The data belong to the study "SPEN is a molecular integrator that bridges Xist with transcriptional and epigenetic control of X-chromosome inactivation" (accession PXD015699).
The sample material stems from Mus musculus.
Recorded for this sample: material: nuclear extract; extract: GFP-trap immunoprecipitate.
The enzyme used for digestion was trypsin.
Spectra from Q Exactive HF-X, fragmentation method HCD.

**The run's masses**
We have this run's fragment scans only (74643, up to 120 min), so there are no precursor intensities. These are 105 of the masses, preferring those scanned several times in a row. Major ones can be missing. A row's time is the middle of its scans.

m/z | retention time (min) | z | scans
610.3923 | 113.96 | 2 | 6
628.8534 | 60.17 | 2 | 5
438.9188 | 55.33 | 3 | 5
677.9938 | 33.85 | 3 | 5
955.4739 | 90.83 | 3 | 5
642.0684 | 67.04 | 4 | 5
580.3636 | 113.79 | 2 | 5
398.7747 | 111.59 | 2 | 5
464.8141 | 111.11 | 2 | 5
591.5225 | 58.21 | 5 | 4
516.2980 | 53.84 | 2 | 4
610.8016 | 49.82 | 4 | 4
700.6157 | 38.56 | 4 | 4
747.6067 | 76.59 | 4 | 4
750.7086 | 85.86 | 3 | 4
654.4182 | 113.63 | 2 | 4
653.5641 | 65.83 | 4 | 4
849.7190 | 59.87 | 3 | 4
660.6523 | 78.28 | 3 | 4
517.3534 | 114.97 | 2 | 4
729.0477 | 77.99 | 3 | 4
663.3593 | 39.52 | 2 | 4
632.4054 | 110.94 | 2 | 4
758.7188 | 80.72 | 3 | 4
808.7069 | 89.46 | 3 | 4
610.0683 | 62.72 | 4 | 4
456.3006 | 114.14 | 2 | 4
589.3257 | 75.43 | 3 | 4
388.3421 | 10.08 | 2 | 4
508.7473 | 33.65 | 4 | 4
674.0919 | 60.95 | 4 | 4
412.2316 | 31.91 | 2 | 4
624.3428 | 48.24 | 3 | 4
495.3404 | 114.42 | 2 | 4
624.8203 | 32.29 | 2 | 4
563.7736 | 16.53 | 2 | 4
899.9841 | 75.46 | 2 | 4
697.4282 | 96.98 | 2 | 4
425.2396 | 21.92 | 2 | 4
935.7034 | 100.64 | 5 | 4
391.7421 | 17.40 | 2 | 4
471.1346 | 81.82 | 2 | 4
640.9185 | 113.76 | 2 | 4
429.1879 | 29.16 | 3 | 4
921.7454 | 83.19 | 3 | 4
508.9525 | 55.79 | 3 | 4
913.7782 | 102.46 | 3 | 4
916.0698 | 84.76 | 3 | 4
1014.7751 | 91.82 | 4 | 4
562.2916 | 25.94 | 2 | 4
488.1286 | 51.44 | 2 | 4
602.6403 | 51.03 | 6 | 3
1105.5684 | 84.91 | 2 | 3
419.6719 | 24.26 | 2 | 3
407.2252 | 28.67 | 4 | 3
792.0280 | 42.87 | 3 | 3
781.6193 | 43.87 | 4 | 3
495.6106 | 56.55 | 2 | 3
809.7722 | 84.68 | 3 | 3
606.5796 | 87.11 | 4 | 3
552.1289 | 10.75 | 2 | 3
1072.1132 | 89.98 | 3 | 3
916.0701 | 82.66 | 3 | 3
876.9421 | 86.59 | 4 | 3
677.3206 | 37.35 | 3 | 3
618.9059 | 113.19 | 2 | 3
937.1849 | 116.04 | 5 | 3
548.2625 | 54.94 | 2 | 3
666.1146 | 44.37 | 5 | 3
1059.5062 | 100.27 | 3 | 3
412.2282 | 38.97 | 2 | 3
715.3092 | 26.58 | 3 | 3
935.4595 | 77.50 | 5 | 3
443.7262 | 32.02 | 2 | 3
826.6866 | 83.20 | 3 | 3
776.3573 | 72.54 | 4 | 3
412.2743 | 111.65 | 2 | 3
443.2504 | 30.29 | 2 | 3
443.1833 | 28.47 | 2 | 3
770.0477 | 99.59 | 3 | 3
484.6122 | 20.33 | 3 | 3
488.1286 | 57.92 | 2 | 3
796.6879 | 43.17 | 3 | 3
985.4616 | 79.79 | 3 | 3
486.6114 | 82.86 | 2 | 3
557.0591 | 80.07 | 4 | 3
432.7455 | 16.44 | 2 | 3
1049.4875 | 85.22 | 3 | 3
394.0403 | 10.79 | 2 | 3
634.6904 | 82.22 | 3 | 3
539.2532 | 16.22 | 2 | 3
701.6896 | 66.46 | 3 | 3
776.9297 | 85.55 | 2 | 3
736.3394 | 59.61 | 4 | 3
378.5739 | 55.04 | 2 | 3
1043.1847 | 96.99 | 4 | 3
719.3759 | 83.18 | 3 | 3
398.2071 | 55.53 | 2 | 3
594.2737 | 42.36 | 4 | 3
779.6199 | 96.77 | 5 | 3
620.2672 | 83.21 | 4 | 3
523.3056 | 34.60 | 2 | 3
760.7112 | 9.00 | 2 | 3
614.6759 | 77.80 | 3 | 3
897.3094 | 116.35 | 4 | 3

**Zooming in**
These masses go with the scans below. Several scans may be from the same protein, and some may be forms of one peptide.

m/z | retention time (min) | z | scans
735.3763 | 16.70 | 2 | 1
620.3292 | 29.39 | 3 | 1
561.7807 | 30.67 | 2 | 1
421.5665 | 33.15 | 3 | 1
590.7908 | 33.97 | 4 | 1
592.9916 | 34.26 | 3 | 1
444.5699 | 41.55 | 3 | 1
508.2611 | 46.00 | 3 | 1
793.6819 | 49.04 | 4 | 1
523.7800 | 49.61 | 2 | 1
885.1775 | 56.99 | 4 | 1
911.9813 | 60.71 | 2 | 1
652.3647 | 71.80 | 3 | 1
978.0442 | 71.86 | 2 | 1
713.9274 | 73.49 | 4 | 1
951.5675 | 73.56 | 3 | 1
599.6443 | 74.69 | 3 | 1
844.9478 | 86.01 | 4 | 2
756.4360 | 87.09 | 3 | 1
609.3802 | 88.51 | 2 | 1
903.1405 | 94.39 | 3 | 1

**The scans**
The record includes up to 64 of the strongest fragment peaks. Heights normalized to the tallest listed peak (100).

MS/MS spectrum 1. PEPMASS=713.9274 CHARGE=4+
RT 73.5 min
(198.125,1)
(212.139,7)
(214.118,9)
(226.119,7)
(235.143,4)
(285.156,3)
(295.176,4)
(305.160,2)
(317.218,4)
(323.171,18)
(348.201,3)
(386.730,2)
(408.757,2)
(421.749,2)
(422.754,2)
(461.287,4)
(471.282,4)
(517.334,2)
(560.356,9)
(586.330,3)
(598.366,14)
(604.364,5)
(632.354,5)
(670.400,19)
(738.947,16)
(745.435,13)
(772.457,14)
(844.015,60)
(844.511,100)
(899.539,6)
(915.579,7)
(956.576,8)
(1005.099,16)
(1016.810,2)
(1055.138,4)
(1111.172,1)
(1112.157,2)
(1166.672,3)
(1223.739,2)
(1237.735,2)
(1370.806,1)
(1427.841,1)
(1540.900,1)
Likeliest peptide: AAAAPLHLVPPQPLPRPLIQPASSLGLK (strong)
Ion assignments:
ion	m/z
PQ-CO internal	198.125
b3	214.118
PQ internal	226.119
b4	285.156
y3	317.218
PPQ internal	323.171
PLH internal	348.201
y8^2	386.730
b9^2	422.754
PLHL internal	461.287
b10^2	471.282
y5	517.334
PLHLV internal	560.356
y6	604.364
b7	632.354
y19^3	670.400
y14^2	738.947
b8	745.435
y8	772.457
y16^2	844.015
b9	844.511
y17-NH3^2	899.539
y18^2	956.576
y19^2	1005.099
y21^2	1111.172
b12	1166.672
y12	1223.739

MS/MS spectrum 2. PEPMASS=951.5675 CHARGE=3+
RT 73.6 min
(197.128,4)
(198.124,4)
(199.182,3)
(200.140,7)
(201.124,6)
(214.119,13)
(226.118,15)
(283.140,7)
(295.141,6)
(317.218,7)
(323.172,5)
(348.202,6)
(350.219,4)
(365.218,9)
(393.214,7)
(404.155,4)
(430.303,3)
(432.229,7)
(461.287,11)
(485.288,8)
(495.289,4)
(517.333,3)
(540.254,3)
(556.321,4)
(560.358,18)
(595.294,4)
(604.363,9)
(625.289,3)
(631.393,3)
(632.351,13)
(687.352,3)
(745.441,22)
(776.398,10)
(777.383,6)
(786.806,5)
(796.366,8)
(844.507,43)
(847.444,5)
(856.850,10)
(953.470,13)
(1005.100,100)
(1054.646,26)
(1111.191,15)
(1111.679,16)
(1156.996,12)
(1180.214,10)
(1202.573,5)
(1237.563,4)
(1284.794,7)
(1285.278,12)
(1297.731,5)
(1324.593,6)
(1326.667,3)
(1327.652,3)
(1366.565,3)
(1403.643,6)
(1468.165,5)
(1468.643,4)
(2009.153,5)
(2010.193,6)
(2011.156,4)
The same neutral mass as scan 1, at another charge and at about the same time. The peaks in common include that scan's b7, b8, b9, y3, y5, y6, y19^2 and y21^2.
Likeliest peptide: AAAAPLHLVPPQPLPRPLIQPASSLGLK (strong)
Ion assignments:
ion	m/z
VP internal	197.128
PQ-CO internal	198.124
SL internal	201.124
b3	214.119
PQ internal	226.118
y3	317.218
PPQ internal	323.172
PLH internal	348.202
HLV internal	350.219
y4	430.303
PLHL internal	461.287
b6	495.289
y5	517.333
PLHLV internal	560.358
y6	604.363
b7	632.351
b8	745.441
b9	844.507
y19^2	1005.100
y20^2	1054.646
y21^2	1111.191
y24^2	1284.794
y19	2009.153

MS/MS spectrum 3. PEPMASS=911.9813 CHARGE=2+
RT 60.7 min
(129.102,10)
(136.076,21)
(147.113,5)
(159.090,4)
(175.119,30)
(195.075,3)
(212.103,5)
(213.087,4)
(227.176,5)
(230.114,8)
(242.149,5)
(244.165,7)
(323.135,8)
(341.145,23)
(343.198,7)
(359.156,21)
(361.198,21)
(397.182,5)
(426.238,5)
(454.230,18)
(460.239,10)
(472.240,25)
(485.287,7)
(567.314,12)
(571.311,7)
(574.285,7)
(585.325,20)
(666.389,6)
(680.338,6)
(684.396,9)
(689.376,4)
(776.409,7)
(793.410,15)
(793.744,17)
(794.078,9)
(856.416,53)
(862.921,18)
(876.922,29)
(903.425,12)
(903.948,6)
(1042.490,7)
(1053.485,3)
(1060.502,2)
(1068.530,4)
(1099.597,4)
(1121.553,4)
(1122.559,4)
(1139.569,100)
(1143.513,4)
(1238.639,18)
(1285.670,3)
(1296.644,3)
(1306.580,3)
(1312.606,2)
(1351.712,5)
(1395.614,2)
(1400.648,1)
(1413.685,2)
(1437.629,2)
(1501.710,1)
Likeliest peptide: ETQLLVPSVPGQNPESK (very strong)
Ion assignments:
ion	m/z
y1-H2O	129.102
y1	147.113
NP internal	212.103
b2-H2O	213.087
LL internal	227.176
TQ internal	230.114
QL internal	242.149
b3-H2O	341.145
TQL internal	343.198
b3	359.156
PGQN internal	397.182
b4-H2O	454.230
y4	460.239
b4	472.240
b5-H2O	567.314
y5	574.285
b5	585.325
b6-H2O	666.389
b6	684.396
y8	856.416
y11-H2O	1121.553
y11-H2O isotope	1122.559
y11	1139.569
y12	1238.639
y13	1351.712

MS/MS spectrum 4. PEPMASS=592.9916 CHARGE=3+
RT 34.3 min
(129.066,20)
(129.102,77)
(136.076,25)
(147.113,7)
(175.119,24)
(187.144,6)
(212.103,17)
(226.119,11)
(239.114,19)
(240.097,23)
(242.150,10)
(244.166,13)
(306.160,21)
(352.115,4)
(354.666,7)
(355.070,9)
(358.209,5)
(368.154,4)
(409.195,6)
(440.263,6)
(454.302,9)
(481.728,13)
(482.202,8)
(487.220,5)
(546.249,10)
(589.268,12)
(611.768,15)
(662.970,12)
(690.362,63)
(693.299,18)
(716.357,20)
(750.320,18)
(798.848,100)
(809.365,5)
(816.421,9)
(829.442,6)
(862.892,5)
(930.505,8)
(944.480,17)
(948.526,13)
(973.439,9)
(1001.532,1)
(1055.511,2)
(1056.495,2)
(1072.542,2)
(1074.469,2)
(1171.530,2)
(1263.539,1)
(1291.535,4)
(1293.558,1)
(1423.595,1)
Likeliest peptide: KNRLTYATIDGSVNPK (strong)
Ion assignments:
ion	m/z
y1-H2O	129.102
imm Y	136.076
y1	147.113
b2-NH3	226.119
y2	244.166
y3	358.209
y7	716.357
y15-NH3^2	816.421
y8	829.442
b8	948.526
y10	1001.532

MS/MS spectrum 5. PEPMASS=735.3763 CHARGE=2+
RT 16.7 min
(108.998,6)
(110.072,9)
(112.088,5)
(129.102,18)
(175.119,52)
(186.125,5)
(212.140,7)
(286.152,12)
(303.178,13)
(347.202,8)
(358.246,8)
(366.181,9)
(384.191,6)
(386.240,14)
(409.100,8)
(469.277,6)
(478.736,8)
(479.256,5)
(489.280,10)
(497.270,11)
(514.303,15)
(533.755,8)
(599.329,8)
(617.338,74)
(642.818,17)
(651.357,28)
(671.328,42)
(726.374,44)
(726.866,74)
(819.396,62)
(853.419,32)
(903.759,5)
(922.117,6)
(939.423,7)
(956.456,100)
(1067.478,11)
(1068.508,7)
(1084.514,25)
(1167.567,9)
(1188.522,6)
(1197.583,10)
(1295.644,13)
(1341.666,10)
Likeliest peptide: KGSLQHSDQSVQR (very strong)
Ion assignments:
ion	m/z
imm H	110.072
imm R-NH3	112.088
y1	175.119
b2	186.125
y2-NH3	286.152
y2	303.178
a4	358.246
b4	386.240
y8^2	478.736
y4	489.280
b5-NH3	497.270
b5	514.303
y9-H2O^2	533.755
y5-H2O	599.329
y5	617.338
y11^2	642.818
b6	651.357
y12^2	671.328
parent-H2O^2	726.374
parent-NH3^2	726.866
y7	819.396
b8	853.419
y8-NH3	939.423
y8	956.456
y9-NH3	1067.478
b10	1068.508
y9	1084.514
b11	1167.567
b12	1295.644
y12	1341.666

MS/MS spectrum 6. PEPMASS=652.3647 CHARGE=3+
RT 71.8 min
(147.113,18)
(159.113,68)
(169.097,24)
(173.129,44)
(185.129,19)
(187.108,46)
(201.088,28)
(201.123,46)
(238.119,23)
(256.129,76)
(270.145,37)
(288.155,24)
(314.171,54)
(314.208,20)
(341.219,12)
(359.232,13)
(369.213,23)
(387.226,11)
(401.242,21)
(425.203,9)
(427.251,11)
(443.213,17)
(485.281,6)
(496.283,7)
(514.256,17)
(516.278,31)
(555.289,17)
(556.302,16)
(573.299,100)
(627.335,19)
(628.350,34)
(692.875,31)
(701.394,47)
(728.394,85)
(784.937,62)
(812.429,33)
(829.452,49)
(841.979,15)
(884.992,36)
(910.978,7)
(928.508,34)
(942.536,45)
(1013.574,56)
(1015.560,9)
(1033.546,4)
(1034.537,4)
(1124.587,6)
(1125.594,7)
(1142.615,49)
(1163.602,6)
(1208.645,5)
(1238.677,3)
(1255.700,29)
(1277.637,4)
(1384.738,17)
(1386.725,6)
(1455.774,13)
Likeliest peptide: VSSLLAELEAIQKGPGSQK (very strong)
Ion assignments:
ion	m/z
y1	147.113
a2	159.113
b2-H2O	169.097
SL-CO internal	173.129
LA internal	185.129
b2	187.108
AE internal	201.088
SL internal	201.123
b3-H2O	256.129
SSL-H2O internal	270.145
SSL internal	288.155
LAE internal	314.171
SLL internal	314.208
b4-H2O	369.213
b4	387.226
SSLL internal	401.242
AELE internal	443.213
y5	516.278
y6-H2O	555.289
y6	573.299
y12^2	628.350
y13^2	692.875
y7	701.394
y14^2	728.394
y15^2	784.937
y8-NH3	812.429
y8	829.452
y17^2	884.992
y18^2	928.508
y9	942.536
y10	1013.574
y11-NH3	1125.594
y11	1142.615
y12-NH3	1238.677
y12	1255.700
y13	1384.738
y14	1455.774

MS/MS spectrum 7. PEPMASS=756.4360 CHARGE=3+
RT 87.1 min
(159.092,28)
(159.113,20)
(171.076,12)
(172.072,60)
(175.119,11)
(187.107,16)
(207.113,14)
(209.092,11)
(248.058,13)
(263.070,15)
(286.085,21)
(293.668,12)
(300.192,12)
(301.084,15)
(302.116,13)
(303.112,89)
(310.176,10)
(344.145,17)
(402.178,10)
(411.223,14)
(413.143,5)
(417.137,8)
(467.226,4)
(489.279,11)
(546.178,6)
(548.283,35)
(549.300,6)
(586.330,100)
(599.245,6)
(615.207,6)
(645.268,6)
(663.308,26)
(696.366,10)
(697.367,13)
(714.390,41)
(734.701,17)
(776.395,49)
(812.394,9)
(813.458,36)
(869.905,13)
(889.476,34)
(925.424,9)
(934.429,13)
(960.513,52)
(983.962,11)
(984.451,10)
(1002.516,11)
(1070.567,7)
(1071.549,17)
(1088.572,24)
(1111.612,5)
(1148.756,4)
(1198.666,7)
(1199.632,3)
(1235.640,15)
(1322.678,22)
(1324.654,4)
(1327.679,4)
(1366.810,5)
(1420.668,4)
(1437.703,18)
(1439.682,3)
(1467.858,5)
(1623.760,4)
Likeliest peptide: SVIVSQWTSMLQVVALHLKK (strong)
Ion assignments:
ion	m/z
imm W	159.092
a2	159.113
b2	187.107
b3	300.192
y10	1148.756
y12	1366.810
y13	1467.858
Apparently also in the isolation window: NGMVEDWDSFQAILDHTYK, charge 3, m/z 757.01; its peaks: b2 172.072, b3 303.112, y2 310.176, b4 402.178, y3 411.223, y4 548.283, y5 663.308, y6 776.395, y7 889.476, y8 960.513, y9 1088.572, y10 1235.640, y11 1322.678, y12 1437.703

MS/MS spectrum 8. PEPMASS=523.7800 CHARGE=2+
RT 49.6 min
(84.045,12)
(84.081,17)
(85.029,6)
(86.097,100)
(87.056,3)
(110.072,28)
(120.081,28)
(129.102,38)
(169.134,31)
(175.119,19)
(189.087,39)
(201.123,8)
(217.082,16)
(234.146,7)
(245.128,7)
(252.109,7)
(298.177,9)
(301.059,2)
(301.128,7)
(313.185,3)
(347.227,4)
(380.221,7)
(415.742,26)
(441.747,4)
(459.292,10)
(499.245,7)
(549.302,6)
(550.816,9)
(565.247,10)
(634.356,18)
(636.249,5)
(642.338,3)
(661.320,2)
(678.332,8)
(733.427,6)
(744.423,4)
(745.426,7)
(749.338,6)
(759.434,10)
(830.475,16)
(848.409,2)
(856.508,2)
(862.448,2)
Likeliest peptide: SEPVTWLSK (very strong)
Ion assignments:
ion	m/z
imm E-H2O	84.045
imm K-NH3	84.081
imm L/I	86.097
y1-H2O	129.102
a2	189.087
VT internal	201.123
b2	217.082
y2	234.146
PVT internal	298.177
y3	347.227
y7^2	415.742
y5	634.356
y6	733.427
y7	830.475
Apparently also in the isolation window: NHQGQLIAEPFFHLPSKK, charge 4, m/z 523.53; its peaks: b2 252.109, y4 459.292, b5 565.247, b6 678.332, y7 856.508, b8 862.448

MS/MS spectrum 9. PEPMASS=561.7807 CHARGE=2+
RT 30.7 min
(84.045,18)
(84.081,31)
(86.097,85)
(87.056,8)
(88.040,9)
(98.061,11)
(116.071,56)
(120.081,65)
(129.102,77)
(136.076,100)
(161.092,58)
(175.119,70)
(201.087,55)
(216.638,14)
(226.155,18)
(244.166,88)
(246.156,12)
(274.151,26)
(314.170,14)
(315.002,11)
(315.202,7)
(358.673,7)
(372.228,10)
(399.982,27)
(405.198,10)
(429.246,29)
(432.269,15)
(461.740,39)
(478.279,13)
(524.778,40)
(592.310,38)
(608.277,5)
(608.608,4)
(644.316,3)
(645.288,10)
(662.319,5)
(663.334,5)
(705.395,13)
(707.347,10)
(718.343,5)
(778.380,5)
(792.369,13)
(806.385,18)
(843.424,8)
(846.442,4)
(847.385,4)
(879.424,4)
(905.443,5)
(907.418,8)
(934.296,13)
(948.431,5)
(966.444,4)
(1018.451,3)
Likeliest peptide: AELFDDTRR (very strong)
Ion assignments:
ion	m/z
imm E-H2O	84.045
imm L/I	86.097
imm D	88.040
imm F	120.081
y1	175.119
b2	201.087
y4^2	274.151
b3	314.170
y6^2	405.198
y3	432.269
y7^2	461.740
y5-H2O	644.316
y5-NH3	645.288
y5	662.319
y6-NH3	792.369
y7-NH3	905.443
b8	948.431

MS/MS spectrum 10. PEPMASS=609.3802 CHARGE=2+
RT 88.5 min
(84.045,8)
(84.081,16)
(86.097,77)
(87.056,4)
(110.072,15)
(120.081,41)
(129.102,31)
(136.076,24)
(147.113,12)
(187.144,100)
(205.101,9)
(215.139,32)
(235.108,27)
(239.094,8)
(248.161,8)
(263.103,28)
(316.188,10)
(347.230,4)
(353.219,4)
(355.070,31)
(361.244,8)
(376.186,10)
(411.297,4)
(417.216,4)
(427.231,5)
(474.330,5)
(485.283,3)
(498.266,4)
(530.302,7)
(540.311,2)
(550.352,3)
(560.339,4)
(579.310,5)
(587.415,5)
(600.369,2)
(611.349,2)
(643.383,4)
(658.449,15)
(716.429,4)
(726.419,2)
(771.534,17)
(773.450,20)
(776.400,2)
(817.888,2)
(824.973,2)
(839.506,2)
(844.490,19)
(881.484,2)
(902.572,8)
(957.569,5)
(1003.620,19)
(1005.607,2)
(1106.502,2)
Likeliest peptide: TLTMIALILTK (very strong)
Ion assignments:
ion	m/z
imm K-NH3	84.081
imm L/I	86.097
y1-H2O	129.102
y1	147.113
a2	187.144
b2	215.139
y2	248.161
b3	316.188
y3	361.244
IALI internal	411.297
TMIA internal	417.216
y4	474.330
y5	587.415
parent-H2O^2	600.369
y6	658.449
b7-H2O	726.419
y7	771.534
b8-H2O	839.506
y8	902.572
y9	1003.620
Apparently also in the isolation window: DFLAGGVAAAISK, charge 2, m/z 610.34; its peaks: b2 263.103, y3 347.230, b3 376.186, y6 560.339, y8 716.429, y9 773.450, y10 844.490, y11 957.569

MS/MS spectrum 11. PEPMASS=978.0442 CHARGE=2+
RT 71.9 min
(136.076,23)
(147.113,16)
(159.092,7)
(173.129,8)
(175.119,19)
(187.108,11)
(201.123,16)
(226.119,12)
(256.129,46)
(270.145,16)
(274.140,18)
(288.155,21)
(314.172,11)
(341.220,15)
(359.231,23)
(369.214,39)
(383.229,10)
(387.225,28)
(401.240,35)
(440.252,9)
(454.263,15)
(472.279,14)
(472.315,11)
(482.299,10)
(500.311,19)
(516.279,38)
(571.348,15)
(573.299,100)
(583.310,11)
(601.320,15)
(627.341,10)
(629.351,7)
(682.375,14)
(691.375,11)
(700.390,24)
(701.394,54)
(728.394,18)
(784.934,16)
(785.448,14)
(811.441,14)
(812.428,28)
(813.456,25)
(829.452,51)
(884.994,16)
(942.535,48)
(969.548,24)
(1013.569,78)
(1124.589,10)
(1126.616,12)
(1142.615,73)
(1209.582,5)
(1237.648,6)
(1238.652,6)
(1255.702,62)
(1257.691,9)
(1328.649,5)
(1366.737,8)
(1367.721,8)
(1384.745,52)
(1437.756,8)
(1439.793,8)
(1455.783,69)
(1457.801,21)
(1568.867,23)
Same neutral mass as scan 6, in a different charge state and at about the same time. Recurring here: that scan's y9, y11, y12, y13, y14, y14^2, y15^2 and y17^2.
Likeliest peptide: VSSLLAELEAIQKGPGSQK (very strong)
Ion assignments:
ion	m/z
y1	147.113
SL-CO internal	173.129
b2	187.108
SL internal	201.123
b3-H2O	256.129
SSL-H2O internal	270.145
b3	274.140
SSL internal	288.155
LAE internal	314.172
a4	359.231
b4-H2O	369.214
b4	387.225
SSLL internal	401.240
a5	472.315
b5-H2O	482.299
b5	500.311
y5	516.279
b6	571.348
y6	573.299
b7-H2O	682.375
b7	700.390
y7	701.394
y14^2	728.394
y15^2	784.934
y8-H2O	811.441
y8-NH3	812.428
y8	829.452
y17^2	884.994
y9	942.535
y11	1142.615
y12	1255.702
y13-H2O	1366.737
y13-NH3	1367.721
y13	1384.745
y14-H2O	1437.756
y14	1455.783
y15	1568.867

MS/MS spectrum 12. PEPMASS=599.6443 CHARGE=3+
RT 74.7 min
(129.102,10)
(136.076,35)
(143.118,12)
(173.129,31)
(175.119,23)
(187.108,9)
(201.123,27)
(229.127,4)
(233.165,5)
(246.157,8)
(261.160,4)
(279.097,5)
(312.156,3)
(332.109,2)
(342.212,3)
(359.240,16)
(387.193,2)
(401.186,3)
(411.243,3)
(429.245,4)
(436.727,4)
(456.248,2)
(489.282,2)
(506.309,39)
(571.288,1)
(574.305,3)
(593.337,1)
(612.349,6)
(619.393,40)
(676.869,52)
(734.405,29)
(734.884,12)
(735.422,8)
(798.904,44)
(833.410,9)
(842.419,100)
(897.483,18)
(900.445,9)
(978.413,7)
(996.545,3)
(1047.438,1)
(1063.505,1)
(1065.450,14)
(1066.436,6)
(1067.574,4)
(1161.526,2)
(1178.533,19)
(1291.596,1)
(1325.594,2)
Likeliest peptide: LSEDERAVYDIFLAR (very strong)
Ion assignments:
ion	m/z
imm Y	136.076
a2	173.129
y1	175.119
b2	201.123
y2-NH3	229.127
IF-CO internal	233.165
y2	246.157
IF internal	261.160
YD internal	279.097
b3-H2O	312.156
SED internal	332.109
y3-NH3	342.212
y3	359.240
y4-NH3	489.282
y4	506.309
y10^2	612.349
y5	619.393
y11^2	676.869
y13^2	798.904
y14-H2O^2	833.410
y14^2	842.419
y7	897.483
b8	900.445
y8	996.545
b9	1063.505
b10	1178.533

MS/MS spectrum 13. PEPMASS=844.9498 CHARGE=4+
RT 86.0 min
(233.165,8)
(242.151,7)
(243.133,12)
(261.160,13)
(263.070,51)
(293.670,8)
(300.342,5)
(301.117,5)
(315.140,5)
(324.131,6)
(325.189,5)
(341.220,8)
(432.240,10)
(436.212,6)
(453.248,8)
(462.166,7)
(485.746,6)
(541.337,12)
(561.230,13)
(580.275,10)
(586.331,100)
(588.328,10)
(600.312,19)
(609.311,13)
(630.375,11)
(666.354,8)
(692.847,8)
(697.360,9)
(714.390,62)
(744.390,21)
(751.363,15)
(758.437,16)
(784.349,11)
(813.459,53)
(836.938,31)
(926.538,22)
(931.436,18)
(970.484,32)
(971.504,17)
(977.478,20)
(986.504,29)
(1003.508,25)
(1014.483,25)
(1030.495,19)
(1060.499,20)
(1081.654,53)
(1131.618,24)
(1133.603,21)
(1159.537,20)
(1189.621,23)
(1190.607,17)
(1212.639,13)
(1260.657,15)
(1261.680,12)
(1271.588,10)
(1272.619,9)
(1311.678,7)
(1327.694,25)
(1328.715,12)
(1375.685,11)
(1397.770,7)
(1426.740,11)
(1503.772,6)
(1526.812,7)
Likeliest peptide: EIPTTKQEGEVPGANLSVEGTSAPLLQVVWAR (strong)
Ion assignments:
ion	m/z
b2	243.133
y3	432.240
y9^2	541.337
y5	630.375
y6	758.437
y15^2	813.459
y9	1081.654
y13	1397.770
y14	1526.812

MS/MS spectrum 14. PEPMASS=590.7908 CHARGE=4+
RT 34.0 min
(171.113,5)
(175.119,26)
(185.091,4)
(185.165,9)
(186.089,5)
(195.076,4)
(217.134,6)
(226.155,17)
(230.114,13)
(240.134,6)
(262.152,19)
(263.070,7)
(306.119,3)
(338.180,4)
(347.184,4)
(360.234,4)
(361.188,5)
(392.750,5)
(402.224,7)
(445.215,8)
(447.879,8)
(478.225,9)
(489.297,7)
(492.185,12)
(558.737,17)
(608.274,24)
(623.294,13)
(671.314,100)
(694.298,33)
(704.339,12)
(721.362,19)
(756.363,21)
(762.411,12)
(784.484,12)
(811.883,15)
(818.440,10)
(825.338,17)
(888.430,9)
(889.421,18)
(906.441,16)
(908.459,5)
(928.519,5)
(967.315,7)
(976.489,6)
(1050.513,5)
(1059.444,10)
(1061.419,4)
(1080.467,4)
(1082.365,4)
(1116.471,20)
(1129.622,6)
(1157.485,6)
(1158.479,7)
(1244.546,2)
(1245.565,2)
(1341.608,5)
Likeliest peptide: QGHGEVLQGIPKGPHMSESESR (very strong)
Ion assignments:
ion	m/z
GI internal	171.113
y1	175.119
b2	186.089
PK internal	226.155
y2	262.152
b3-NH3	306.119
b7^2	361.188
b9-NH3^2	445.215
y12^3	447.879
y4	478.225
b5-NH3	492.185
y10^2	558.737
b6	608.274
y12^2	671.314
y6	694.298
b7-NH3	704.339
b7	721.362
y14^2	756.363
y15-NH3^2	811.883
y7	825.338
b9-H2O	888.430
b9-NH3	889.421
b9	906.441
b19-H2O^2	976.489
y9	1059.444
y10	1116.471
y11	1244.546
y12	1341.608

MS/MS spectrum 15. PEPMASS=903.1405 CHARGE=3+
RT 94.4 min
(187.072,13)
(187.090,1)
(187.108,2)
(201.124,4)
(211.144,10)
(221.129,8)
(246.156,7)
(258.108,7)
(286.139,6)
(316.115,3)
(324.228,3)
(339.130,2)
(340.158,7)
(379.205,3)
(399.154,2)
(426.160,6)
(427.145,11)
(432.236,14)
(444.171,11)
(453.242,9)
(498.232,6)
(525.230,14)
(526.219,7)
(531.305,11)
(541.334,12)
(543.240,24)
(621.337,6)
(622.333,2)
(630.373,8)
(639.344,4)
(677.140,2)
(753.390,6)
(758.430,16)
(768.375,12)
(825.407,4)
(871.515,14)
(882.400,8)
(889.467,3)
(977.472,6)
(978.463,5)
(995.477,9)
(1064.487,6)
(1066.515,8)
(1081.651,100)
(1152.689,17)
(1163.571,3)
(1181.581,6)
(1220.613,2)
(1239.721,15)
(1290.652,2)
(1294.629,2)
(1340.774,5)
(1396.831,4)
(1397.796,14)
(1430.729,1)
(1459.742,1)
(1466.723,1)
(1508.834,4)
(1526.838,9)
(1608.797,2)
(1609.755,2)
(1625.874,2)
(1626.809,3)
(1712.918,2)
Against scan 13, this peptide measures about 669.37 Da lighter. The peaks in common include that scan's y3, y5, y6, y9, y9^2, y13 and y14.
Likeliest peptide: QEGEVPGANLSVEGTSAPLLQVVWAR (very strong)
Ion assignments:
ion	m/z
EG internal	187.072
SV internal	187.108
LS internal	201.124
PL internal	211.144
y2	246.156
b2	258.108
GEV internal	286.139
EGE internal	316.115
PLL internal	324.228
b4-H2O	426.160
b4-NH3	427.145
y3	432.236
b4	444.171
PGANL internal	453.242
b5-H2O	525.230
b5-NH3	526.219
y4	531.305
y9^2	541.334
b5	543.240
y5	630.373
y6	758.430
y7	871.515
b9	882.400
b10-H2O	977.472
b10-NH3	978.463
b10	995.477
y9	1081.651
y10	1152.689
b12-H2O	1163.571
b12	1181.581
y11	1239.721
y12	1340.774
y13	1397.796
y14-H2O	1508.834
y14	1526.838
y16	1712.918

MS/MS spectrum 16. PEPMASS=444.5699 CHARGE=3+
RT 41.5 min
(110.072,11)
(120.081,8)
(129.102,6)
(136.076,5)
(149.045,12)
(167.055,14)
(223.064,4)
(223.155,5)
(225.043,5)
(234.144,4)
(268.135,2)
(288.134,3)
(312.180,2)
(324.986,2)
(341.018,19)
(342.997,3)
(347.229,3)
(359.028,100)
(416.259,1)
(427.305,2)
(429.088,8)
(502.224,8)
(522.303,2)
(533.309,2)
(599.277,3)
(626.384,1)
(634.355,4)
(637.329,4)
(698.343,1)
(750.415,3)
Compared with scan 8, this peptide measures about 285.14 Da heavier. Shared peaks include that scan's y2, y3 and y5. Shifted by that mass: scan 8's b2 to 502.224 (b4 here).
Likeliest peptide: ERSEPVTWLSK (strong)
Ion assignments:
ion	m/z
y1-H2O	129.102
y2	234.144
y3	347.229
b4	502.224
y4	533.309
b5	599.277
y5	634.355
b6	698.343

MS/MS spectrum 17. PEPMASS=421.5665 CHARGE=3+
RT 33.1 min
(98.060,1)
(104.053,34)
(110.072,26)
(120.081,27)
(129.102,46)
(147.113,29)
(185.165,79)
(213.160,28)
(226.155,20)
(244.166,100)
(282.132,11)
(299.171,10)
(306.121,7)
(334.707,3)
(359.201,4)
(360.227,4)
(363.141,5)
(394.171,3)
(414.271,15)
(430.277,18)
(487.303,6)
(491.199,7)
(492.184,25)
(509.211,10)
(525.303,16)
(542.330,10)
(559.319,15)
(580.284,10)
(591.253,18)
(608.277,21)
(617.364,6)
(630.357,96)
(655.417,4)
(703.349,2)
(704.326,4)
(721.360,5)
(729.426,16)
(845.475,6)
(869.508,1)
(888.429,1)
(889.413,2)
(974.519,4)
Likeliest peptide: QGHGEVLQGIPK (very strong)
Ion assignments:
ion	m/z
imm H	110.072
y1-H2O	129.102
y1	147.113
y2-H2O	226.155
y2	244.166
LQG internal	299.171
b3-NH3	306.121
b4-NH3	363.141
y4	414.271
b5-H2O	491.199
b5-NH3	492.184
b5	509.211
y5-NH3	525.303
y5	542.330
a6	580.284
b6-NH3	591.253
b6	608.277
y6	655.417
b7-H2O	703.349
b7	721.360
b9-H2O	888.429
b9-NH3	889.413
Apparently also in the isolation window: IVAEAIAR, charge 2, m/z 421.76; its peaks: b2 213.160, y4 430.277, y5 559.319, y6 630.357, y7 729.426

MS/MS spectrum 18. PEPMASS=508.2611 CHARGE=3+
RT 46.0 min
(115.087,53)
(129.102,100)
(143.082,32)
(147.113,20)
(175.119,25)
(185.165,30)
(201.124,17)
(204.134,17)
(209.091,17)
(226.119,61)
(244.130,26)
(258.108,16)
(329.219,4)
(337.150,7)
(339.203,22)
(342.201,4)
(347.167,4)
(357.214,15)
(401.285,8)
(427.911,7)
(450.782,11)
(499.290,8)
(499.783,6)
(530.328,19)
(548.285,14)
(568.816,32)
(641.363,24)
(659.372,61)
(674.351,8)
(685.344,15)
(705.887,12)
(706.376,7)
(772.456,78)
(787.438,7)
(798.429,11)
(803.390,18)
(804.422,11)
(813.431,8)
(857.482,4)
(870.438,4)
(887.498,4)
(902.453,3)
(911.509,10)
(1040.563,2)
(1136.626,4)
Likeliest peptide: AADEPQLLHGAGICK (very strong)
Ion assignments:
ion	m/z
a2	115.087
y1-H2O	129.102
b2	143.082
y1	147.113
b3	258.108
PQL internal	339.203
y6	548.285
y11^2	568.816
y7	685.344
y8	798.429
y9	911.509
y11	1136.626

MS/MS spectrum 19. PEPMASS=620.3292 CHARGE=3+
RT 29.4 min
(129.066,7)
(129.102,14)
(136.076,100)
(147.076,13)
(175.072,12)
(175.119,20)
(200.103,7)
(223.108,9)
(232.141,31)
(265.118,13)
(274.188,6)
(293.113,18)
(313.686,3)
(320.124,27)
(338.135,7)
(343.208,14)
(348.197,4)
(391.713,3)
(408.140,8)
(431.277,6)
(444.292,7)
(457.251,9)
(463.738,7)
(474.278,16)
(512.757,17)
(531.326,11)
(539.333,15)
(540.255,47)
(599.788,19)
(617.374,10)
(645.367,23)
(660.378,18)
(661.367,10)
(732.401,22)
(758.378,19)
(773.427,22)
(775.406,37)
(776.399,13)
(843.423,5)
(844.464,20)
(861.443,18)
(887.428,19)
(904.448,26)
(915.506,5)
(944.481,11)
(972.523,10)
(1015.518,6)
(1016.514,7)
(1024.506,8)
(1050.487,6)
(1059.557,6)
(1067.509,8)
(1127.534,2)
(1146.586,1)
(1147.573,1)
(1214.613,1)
Likeliest peptide: RSVPVSSSSGAAQNSGIVR (very strong)
Ion assignments:
ion	m/z
y1	175.119
GAA internal	200.103
y2	274.188
b6^2	313.686
b3	343.208
b7-H2O^2	348.197
b8-H2O^2	391.713
y4	444.292
b10-H2O^2	463.738
y5	531.326
b5	539.333
y6	645.367
y7	773.427
y18-NH3^2	843.423
y8	844.464
y9	915.506
b10	944.481
y10	972.523
b11	1015.518
b11 isotope	1016.514
y11	1059.557
y12	1146.586
b13	1214.613

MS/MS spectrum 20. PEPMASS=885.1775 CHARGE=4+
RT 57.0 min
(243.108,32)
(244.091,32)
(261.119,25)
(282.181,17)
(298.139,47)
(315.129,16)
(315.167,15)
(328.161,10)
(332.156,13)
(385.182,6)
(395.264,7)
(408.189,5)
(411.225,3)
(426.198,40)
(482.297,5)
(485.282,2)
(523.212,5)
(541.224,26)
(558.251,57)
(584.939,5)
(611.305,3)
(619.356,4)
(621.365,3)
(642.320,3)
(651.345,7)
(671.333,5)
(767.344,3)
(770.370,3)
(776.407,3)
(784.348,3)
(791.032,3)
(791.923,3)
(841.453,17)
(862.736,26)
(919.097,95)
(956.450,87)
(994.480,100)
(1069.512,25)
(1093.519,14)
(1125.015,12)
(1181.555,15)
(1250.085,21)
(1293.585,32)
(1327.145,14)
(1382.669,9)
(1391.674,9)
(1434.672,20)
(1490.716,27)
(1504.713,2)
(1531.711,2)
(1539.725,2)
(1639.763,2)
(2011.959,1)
Likeliest peptide: AQQGPSSQGKPAYFREEEEEIHSPALLPEAQN (strong)
Ion assignments:
ion	m/z
y2-H2O	243.108
y2-NH3	244.091
y2	261.119
PAL internal	282.181
PEA internal	298.139
y3-NH3	315.129
b3	328.161
y3	332.156
b4	385.182
PALL internal	395.264
LPEA internal	411.225
PEAQ internal	426.198
y5-NH3	541.224
y5	558.251
y6	671.333
b8-NH3	767.344
b8	784.348
b23^3	862.736
b26^3	956.450
b29^3	1069.512
b20^2	1125.015
b21^2	1181.555
b22^2	1250.085
b23^2	1293.585
b27^2	1490.716

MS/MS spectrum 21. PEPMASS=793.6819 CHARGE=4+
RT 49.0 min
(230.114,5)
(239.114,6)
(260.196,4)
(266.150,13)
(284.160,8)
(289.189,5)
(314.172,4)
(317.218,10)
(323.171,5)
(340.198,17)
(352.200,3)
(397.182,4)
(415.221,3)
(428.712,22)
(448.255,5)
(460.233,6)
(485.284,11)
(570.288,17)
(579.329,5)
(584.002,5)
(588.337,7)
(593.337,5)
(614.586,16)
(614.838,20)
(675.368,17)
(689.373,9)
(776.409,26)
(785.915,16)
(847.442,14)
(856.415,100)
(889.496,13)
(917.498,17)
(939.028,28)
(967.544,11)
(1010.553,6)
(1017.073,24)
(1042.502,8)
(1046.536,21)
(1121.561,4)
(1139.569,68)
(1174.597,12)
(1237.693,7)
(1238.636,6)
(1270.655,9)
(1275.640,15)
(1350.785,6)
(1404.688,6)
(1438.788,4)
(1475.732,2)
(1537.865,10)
Against scan 3, the neutral mass is about 1348.75 Da heavier. Recurring here: scan 3's y4, y8, y11 and y12.
Likeliest peptide: GVPNKPETLREKETQLLVPSVPGQNPESK (strong)
Ion assignments:
ion	m/z
TQ internal	230.114
VPS-H2O internal	266.150
VPS internal	284.160
PNK internal	340.198
PGQN internal	397.182
y8^2	428.712
y4	460.233
y11^2	570.288
b6	593.337
y8	856.415
b17^2	967.544
b18^2	1017.073
y10	1042.502
y11-H2O	1121.561
y11	1139.569
y12	1238.636

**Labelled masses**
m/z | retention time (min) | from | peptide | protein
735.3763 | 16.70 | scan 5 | KGSLQHSDQSVQR | Ttf2
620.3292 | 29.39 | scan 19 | RSVPVSSSSGAAQNSGIVR | Nedd1
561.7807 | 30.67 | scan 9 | AELFDDTRR | Ttf2
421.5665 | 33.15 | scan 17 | QGHGEVLQGIPK | Ttf2
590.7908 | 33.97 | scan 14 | QGHGEVLQGIPKGPHMSESESR | Ttf2
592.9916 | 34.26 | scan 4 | KNRLTYATIDGSVNPK | Ttf2
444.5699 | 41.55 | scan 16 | ERSEPVTWLSK | Ttf2
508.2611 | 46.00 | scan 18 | AADEPQLLHGAGICK | Lin28a
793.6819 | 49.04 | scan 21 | GVPNKPETLREKETQLLVPSVPGQNPESK | Ttf2
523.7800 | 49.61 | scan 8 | SEPVTWLSK | Ttf2
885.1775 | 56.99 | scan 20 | AQQGPSSQGKPAYFREEEEEIHSPALLPEAQN | Lin28a
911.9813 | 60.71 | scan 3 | ETQLLVPSVPGQNPESK | Ttf2
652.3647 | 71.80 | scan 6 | VSSLLAELEAIQKGPGSQK | Ttf2
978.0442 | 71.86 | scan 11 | VSSLLAELEAIQKGPGSQK | Ttf2
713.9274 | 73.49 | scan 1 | AAAAPLHLVPPQPLPRPLIQPASSLGLK | Ttf2
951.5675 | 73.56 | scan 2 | AAAAPLHLVPPQPLPRPLIQPASSLGLK | Ttf2
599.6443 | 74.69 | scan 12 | LSEDERAVYDIFLAR | Ttf2
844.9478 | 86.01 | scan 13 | EIPTTKQEGEVPGANLSVEGTSAPLLQVVWAR | Ttf2
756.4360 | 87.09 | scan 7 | SVIVSQWTSMLQVVALHLKK | Ttf2
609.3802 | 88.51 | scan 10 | TLTMIALILTK | Ttf2
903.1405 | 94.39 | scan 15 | QEGEVPGANLSVEGTSAPLLQVVWAR | Ttf2

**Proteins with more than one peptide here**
- Scans 1, 2, 3, 4, 5, 6, 7, 8, 9, 10, 11, 12, 13, 14, 15, 16, 17 and 21: 16 peptides of Transcription termination factor 2 (Ttf2, Q5NC05). These scans cover residues 217-267, 357-369, 458-485, 579-589, 599-609, 678-709, 823-837, 957-965 and 969-1022 of its 1138 residues.
- Scans 18 and 20: 2 peptides of Protein lin-28 homolog A (Lin28a, Q8K3Y3). These scans cover residues 31-45 and 178-209 of its 209 residues.